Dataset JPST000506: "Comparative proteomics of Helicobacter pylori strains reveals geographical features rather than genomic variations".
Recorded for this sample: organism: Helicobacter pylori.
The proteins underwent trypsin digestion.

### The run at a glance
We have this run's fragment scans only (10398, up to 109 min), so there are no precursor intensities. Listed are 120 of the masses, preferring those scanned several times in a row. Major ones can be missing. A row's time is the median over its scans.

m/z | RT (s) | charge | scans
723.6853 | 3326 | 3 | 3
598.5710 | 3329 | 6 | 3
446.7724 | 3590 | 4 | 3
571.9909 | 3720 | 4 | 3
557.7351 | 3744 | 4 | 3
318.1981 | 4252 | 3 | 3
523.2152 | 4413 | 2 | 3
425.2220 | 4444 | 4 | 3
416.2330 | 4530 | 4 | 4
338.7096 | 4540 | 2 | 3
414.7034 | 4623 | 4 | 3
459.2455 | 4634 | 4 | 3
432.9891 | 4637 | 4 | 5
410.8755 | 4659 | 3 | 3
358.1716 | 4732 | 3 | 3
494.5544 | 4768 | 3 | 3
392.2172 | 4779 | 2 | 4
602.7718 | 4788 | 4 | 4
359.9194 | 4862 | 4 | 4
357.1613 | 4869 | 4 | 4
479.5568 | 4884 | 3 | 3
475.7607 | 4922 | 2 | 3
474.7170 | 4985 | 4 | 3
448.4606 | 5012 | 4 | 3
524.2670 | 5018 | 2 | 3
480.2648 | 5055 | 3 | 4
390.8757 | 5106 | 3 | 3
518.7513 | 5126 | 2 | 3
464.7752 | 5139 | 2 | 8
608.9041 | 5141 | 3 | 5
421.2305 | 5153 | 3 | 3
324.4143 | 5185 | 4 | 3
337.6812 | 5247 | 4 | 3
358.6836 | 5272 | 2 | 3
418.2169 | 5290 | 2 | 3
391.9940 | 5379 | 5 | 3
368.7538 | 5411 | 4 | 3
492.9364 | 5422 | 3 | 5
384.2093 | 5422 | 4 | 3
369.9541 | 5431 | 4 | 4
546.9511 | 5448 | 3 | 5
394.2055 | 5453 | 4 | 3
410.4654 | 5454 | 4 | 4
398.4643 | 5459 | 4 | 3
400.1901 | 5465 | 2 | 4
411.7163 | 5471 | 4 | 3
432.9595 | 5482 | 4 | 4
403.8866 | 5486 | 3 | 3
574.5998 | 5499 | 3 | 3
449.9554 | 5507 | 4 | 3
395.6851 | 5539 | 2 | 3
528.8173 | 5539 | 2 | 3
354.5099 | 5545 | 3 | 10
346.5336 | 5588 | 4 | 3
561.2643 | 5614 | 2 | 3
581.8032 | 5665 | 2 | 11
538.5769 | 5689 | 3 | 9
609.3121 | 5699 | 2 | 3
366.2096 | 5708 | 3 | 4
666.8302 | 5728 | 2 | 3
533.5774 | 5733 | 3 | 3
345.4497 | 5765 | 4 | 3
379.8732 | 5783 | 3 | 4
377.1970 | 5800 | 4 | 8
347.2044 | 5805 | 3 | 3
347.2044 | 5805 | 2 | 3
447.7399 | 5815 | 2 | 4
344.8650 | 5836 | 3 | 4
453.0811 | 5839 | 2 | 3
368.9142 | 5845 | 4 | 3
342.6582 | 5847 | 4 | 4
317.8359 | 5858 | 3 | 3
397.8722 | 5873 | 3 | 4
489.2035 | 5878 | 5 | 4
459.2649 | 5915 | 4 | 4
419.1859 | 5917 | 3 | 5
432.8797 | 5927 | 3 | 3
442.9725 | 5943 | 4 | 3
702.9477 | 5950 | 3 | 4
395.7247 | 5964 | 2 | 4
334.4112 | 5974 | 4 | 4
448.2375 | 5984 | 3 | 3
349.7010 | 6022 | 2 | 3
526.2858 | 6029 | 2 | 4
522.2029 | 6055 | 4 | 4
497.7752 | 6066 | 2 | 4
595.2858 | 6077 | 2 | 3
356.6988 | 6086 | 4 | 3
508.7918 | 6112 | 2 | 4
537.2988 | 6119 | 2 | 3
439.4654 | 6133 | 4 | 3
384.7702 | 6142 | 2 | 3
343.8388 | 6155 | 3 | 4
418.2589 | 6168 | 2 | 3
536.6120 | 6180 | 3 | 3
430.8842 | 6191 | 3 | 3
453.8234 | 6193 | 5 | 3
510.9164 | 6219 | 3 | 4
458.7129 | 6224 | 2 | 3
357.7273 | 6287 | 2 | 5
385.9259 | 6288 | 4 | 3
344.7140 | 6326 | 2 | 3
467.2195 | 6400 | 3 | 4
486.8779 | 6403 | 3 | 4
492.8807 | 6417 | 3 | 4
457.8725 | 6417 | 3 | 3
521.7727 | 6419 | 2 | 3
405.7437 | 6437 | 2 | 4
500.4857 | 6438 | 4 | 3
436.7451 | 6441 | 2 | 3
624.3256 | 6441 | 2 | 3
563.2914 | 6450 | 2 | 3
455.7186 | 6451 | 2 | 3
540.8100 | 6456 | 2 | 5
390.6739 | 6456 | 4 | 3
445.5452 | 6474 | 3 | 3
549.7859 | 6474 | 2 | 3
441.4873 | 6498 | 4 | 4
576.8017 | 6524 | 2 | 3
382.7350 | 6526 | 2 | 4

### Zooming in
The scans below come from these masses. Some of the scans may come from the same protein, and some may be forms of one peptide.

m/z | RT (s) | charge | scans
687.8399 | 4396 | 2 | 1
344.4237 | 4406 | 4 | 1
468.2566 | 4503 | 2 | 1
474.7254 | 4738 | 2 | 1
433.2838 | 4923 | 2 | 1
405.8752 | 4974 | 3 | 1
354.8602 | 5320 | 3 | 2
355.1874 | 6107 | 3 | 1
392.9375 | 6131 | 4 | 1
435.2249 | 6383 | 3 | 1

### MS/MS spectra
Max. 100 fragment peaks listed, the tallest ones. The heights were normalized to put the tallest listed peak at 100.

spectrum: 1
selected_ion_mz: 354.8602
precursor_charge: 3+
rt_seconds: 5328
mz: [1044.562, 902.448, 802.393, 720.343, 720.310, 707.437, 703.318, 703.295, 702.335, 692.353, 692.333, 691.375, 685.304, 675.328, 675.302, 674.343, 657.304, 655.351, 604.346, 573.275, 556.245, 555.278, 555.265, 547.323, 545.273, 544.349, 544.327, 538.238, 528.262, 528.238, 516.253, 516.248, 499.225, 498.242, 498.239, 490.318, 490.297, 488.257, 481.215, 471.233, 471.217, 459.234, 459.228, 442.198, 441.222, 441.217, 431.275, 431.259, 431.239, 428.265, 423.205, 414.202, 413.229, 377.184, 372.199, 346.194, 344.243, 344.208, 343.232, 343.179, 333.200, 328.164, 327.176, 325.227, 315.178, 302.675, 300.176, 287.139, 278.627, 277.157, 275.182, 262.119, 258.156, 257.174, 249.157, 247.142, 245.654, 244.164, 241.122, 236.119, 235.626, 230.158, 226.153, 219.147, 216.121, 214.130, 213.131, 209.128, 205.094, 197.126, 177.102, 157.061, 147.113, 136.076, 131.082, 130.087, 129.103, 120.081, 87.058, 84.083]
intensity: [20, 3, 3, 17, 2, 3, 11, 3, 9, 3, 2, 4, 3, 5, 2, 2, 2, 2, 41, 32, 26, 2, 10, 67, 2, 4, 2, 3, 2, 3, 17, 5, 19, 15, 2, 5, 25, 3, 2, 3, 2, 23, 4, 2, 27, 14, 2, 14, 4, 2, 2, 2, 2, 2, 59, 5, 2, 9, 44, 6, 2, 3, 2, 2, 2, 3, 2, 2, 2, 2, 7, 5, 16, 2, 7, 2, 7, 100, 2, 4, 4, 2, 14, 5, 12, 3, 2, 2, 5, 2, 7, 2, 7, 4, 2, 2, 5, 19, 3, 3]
Annotated peaks:
mz,ion
120.081,F immonium
129.103,y1-H2O
130.087,y1-NH3
147.113,y1
219.147,internal FV-CO
226.153,y2-H2O
230.158,a2
244.164,y2
245.654,y4^2+
247.142,internal FV
258.156,b2
262.119,internal GGF
278.627,b6-NH3^2+
287.139,b6^2+
302.675,y6^2+
343.232,y3
344.208,a3
346.194,y7^2+
372.199,b3
431.239,a4
441.222,b4-H2O
442.198,b4-NH3
459.234,b4
488.257,a5
490.297,y4
498.242,b5-H2O
499.225,b5-NH3
516.253,b5
547.323,y5
555.265,b6-H2O
556.245,b6-NH3
573.275,b6
604.346,y6
674.343,y7-NH3
691.375,y7
702.335,b7-H2O
703.318,b7-NH3
720.343,b7
802.393,b8-NH3
First choice: RTNSGGFVPK
Assignment confidence: firm, 99%

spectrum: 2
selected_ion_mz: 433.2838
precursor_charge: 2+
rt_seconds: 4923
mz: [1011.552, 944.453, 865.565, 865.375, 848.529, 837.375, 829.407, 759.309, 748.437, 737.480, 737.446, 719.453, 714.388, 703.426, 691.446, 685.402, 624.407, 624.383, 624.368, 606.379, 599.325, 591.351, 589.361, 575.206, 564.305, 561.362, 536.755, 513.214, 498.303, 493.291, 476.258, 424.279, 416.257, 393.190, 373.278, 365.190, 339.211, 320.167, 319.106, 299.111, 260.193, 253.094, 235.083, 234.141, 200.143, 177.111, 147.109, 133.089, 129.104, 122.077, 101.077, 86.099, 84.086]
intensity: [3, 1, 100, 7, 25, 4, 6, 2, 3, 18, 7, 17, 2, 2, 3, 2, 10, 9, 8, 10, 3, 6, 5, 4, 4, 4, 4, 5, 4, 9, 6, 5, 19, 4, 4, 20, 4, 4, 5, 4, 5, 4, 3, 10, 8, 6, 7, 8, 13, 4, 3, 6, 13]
Annotated peaks:
mz,ion
86.099,L/I immonium
260.193,y2
373.278,y3
424.279,parent-H2O^2+
476.258,b4-NH3
493.291,b4
606.379,b5
624.383,y5
719.453,b6
737.480,y6
865.565,parent
First choice: KLNHLLK
Assignment confidence: good, 90%

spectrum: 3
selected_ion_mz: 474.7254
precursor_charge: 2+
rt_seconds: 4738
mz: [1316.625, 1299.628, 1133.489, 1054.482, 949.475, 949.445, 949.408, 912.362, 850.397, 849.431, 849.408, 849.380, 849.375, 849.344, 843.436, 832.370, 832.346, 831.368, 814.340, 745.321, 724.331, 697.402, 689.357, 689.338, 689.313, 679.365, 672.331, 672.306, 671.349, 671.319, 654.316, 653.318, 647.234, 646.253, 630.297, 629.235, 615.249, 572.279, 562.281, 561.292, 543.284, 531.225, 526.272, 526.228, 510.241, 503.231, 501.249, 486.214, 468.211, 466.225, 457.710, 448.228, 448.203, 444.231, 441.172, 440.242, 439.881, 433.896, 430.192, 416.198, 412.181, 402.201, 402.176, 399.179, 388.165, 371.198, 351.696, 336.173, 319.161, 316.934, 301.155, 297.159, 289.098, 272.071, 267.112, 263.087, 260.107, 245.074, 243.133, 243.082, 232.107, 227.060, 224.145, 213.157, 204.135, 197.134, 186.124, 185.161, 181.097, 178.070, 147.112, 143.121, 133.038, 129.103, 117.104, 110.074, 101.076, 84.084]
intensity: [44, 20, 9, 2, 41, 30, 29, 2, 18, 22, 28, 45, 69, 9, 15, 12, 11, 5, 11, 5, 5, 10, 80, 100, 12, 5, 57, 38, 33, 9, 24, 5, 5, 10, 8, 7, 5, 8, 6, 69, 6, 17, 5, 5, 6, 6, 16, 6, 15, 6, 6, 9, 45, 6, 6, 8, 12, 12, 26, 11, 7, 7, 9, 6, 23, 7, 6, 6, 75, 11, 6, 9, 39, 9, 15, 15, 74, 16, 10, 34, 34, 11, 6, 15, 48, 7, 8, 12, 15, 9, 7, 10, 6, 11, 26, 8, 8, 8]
Annotated peaks:
mz,ion
129.103,y1-H2O
147.112,y1
186.124,y2-H2O
204.135,y2
232.107,a2
260.107,b2
319.161,y3
336.173,y6-H2O^2+
388.165,b3
430.192,y4-H2O
448.203,y4
501.249,b4
531.225,internal C(+57.02)QLE
543.284,y5-H2O
561.292,y5
630.297,b5
671.349,y6-H2O
672.331,y6-NH3
689.338,y6
745.321,b6
831.368,y7-H2O
832.346,y7-NH3
849.375,y7
First choice: VC(+57.02)QLEN(+0.98)GK
Assignment confidence: firm, 99%

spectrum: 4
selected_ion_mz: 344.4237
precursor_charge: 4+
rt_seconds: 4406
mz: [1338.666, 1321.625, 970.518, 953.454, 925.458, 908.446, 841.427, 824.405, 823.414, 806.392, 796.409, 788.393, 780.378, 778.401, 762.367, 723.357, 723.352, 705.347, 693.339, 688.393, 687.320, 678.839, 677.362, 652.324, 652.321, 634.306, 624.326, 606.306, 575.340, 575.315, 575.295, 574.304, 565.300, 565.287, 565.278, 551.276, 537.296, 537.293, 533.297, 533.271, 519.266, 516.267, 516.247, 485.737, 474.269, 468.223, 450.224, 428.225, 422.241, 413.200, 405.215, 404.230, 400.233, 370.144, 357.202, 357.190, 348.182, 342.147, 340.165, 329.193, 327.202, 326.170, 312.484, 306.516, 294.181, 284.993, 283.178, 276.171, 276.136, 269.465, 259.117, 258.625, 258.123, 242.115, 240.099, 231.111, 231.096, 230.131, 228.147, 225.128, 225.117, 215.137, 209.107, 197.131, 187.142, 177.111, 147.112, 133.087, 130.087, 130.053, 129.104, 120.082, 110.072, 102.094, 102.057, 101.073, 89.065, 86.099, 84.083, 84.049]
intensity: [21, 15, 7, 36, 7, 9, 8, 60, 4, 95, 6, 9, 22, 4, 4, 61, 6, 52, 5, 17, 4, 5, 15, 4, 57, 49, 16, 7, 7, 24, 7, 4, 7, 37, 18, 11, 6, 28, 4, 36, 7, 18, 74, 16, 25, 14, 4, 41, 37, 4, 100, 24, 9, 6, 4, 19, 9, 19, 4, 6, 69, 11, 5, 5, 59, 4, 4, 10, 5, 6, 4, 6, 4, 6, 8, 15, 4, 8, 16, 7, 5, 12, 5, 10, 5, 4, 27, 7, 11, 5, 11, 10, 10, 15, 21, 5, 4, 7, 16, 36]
Annotated peaks:
mz,ion
110.072,H immonium
120.082,F immonium
130.087,y1-NH3
147.112,y1
228.147,b2
231.096,internal TE
276.136,internal QF
276.171,y2-H2O
294.181,y2
329.193,a3
340.165,y9^3+
357.190,b3
400.233,a4
404.230,y3-H2O
405.215,y3-NH3
422.241,y3
428.225,b4
468.223,b9-H2O^2+
533.271,y4-H2O
537.293,a5
551.276,y4
565.278,y10-H2O^2+
565.287,b5
634.306,b6-H2O
652.321,b6
652.324,y5
705.347,b7-H2O
723.352,b7
723.357,y6
796.409,a8
806.392,b8-H2O
824.405,b8
953.454,b9
First choice: RAEAHSATEQFK
Assignment confidence: fair, 75%

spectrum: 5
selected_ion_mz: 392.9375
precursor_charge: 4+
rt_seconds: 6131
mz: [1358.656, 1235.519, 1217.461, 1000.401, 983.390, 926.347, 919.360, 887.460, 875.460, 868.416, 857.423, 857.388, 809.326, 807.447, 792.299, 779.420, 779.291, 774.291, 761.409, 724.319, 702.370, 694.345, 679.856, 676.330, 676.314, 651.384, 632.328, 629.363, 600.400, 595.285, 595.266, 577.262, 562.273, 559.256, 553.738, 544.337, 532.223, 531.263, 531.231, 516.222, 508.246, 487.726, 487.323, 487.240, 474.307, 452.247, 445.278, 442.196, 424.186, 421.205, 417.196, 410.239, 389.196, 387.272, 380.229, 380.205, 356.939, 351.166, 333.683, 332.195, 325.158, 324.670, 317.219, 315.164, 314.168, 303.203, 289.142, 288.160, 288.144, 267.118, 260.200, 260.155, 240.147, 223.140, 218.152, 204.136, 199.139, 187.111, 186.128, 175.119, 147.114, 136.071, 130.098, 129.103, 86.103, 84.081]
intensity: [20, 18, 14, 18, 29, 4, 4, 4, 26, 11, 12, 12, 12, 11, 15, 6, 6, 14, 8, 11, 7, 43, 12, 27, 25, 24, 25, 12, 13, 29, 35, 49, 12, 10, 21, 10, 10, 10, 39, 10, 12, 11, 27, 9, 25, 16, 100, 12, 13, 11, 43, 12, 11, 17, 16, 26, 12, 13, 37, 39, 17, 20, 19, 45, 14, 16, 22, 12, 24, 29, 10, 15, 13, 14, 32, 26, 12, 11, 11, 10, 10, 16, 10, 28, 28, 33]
Annotated peaks:
mz,ion
84.081,K-NH3 immonium
129.103,y1-H2O
147.114,y1
218.152,y2
260.155,a2
288.144,b2
317.219,y3
389.196,a3
417.196,b3
531.231,b4
553.738,b9-NH3^2+
632.328,y6
676.314,b11^2+
792.299,b6-NH3
809.326,b6
857.423,y8-H2O
875.460,y8
1235.519,b10-NH3
First choice: RMENYN(+0.98)KADEVAK
Assignment confidence: fair, 70%
Alternative assignments: RMEN(+0.98)YNKADEVAK (speculative, 25%)

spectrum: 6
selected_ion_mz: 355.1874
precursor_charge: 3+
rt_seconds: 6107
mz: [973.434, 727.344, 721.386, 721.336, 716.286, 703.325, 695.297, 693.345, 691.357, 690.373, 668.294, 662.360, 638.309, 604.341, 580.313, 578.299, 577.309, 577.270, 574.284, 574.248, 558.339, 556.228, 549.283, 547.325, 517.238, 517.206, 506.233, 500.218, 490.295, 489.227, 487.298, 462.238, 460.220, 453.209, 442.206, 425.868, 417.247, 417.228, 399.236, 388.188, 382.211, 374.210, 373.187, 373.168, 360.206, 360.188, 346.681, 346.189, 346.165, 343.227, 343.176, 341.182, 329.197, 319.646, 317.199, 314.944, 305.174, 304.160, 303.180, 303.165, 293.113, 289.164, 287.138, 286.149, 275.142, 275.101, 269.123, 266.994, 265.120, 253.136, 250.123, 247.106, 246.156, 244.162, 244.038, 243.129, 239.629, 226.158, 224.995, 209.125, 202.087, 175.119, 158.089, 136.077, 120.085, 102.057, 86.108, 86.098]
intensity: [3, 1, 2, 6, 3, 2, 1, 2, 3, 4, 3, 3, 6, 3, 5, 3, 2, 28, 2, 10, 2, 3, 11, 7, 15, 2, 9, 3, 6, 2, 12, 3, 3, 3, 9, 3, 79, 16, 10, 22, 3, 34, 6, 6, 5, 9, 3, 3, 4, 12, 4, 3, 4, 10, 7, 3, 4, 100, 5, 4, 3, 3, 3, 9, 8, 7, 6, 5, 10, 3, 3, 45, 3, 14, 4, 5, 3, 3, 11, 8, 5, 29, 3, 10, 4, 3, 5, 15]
Annotated peaks:
mz,ion
244.162,y2
343.227,y3
346.189,y7^2+
373.187,b3
442.206,b4-H2O
460.220,b4
490.295,y4
500.218,b5-NH3
517.238,b5
547.325,y5
574.248,b6
604.341,y6
703.325,b7-H2O
721.336,b7
First choice: RTN(+0.98)SGGFVPK
Assignment confidence: tentative, 45%

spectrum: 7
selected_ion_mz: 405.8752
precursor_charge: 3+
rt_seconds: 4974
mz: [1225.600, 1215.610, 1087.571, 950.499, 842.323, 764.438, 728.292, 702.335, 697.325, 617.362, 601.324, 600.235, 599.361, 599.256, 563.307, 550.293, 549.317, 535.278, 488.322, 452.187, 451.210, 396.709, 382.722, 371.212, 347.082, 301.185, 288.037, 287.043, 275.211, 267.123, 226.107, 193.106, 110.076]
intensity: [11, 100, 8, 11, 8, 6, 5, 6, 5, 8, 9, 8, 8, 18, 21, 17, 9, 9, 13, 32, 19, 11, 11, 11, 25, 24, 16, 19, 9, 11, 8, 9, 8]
Annotated peaks:
mz,ion
275.211,y2
382.722,y6^2+
452.187,b4
488.322,y4
535.278,y9-H2O^2+
599.256,b5
599.361,y5-H2O
617.362,y5
728.292,b6
764.438,y6
950.499,y8
1087.571,y9
1215.610,parent
First choice: (+57.02)-AHADFENVKK
Assignment confidence: good, 85%

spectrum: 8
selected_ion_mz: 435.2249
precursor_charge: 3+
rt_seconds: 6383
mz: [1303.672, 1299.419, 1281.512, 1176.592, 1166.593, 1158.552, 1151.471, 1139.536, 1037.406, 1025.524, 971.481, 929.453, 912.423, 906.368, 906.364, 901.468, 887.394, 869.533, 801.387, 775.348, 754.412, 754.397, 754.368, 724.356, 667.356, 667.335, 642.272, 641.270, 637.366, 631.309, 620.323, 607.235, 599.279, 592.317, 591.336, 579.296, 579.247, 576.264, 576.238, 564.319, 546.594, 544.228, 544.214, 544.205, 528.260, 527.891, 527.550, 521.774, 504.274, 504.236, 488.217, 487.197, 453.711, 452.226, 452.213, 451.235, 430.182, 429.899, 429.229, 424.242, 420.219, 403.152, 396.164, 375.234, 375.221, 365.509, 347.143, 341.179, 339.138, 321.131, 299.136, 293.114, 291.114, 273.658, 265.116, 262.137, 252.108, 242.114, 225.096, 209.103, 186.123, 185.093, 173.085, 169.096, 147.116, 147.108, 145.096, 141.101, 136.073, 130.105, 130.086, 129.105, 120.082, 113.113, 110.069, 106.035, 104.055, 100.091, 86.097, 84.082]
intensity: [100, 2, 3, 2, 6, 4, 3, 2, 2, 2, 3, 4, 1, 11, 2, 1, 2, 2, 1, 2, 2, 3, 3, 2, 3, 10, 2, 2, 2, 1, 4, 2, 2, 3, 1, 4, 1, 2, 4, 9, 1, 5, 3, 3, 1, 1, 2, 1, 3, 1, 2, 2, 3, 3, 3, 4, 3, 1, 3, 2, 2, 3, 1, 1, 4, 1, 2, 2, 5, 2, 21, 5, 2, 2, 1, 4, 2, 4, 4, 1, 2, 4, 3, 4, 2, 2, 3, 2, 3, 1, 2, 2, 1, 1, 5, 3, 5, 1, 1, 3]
Annotated peaks:
mz,ion
84.082,K-NH3 immonium
86.097,L/I immonium
110.069,H immonium
130.086,y1-NH3
136.073,Y immonium
225.096,b2
262.137,y2
321.131,b3-H2O
339.138,b3
375.221,y3
429.229,parent-H2O^3+
452.226,b4
504.274,y4
521.774,b8^2+
620.323,b5-NH3
667.335,y5
912.423,b7-NH3
929.453,b7
1025.524,b8-NH3
1139.536,b9-H2O
1166.593,y9
First choice: HSNIK(+57.02)YELDK
Assignment confidence: fair, 70%

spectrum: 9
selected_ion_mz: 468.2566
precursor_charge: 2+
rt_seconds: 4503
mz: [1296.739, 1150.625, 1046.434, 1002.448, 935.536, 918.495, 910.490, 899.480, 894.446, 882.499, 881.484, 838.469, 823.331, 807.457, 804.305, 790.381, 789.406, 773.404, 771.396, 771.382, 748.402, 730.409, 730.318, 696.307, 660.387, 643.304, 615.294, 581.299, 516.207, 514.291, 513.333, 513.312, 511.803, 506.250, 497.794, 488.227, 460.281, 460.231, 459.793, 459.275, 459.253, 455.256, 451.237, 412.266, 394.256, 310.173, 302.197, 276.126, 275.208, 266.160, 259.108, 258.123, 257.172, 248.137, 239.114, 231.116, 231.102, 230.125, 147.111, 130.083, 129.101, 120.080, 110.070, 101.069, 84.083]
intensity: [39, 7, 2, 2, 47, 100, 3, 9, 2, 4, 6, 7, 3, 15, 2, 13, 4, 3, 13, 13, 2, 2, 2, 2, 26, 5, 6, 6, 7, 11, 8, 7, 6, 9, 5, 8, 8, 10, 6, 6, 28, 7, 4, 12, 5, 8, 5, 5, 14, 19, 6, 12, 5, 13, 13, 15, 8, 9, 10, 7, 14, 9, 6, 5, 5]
Annotated peaks:
mz,ion
110.070,H immonium
120.080,F immonium
129.101,y1-H2O
147.111,y1
248.137,a2
258.123,b2-H2O
259.108,b2-NH3
275.208,y2
394.256,y3-H2O
412.266,y3
459.253,parent-H2O^2+
506.250,b4-H2O
513.312,y4
643.304,b5-H2O
660.387,y5
771.396,b6-H2O
789.406,b6
807.457,y6
First choice: QFFTHKK
Assignment confidence: firm, 99%

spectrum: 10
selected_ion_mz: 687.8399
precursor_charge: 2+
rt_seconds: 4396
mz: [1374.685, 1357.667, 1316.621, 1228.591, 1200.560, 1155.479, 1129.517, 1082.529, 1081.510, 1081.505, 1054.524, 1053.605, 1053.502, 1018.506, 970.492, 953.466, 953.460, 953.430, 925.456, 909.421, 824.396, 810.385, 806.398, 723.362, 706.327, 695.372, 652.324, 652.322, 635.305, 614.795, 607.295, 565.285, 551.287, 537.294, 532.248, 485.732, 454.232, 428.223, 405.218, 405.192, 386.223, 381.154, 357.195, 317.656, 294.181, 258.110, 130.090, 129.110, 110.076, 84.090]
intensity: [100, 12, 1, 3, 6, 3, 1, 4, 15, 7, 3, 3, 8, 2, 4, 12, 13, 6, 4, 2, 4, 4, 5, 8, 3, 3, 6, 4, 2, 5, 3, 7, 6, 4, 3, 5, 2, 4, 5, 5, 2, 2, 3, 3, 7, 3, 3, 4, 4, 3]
Annotated peaks:
mz,ion
294.181,y2
317.656,b6-H2O^2+
405.218,y3-NH3
428.223,b4
532.248,b10-H2O^2+
537.294,a5
551.287,y4
565.285,b5
614.795,b11^2+
635.305,y5-NH3
652.322,b6
652.324,y5
706.327,b7-NH3
723.362,b7
806.398,b8-H2O
810.385,y7
824.396,b8
925.456,a9
953.430,b9
1018.506,y9
1053.502,a10
1081.505,b10
1129.517,y10-H2O
1200.560,y11-H2O
1228.591,b11
1374.685,parent
First choice: RAEAHSATEQFK
Assignment confidence: fair, 75%

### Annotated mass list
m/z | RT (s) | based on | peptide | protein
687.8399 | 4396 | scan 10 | RAEAHSATEQFK (uncertain) | -
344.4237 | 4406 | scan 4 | RAEAHSATEQFK (uncertain) | -
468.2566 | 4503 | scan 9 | QFFTHKK | hopF
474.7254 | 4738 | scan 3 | VC(+57.02)QLEN(+0.98)GK | rplC
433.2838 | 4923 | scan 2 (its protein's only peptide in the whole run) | KLNHLLK | Restriction endonuclease subunit R (A0AB74KKE8) (rests on one peptide)
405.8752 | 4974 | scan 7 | (+57.02)-AHADFENVKK | a variant or close relative of grpE
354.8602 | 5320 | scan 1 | RTNSGGFVPK | Neuraminyllactose-binding hemagglutinin (A0A496H7R6)
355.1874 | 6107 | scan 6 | RTN(+0.98)SGGFVPK (only a guess) | Neuraminyllactose-binding hemagglutinin (A0A496H7R6), if the peptide is right
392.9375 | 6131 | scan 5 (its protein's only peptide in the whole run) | RMENYN(+0.98)KADEVAK (site uncertain) | secA (rests on one peptide)
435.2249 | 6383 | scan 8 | HSNIK(+57.02)YELDK (uncertain) | ppa, if the peptide is right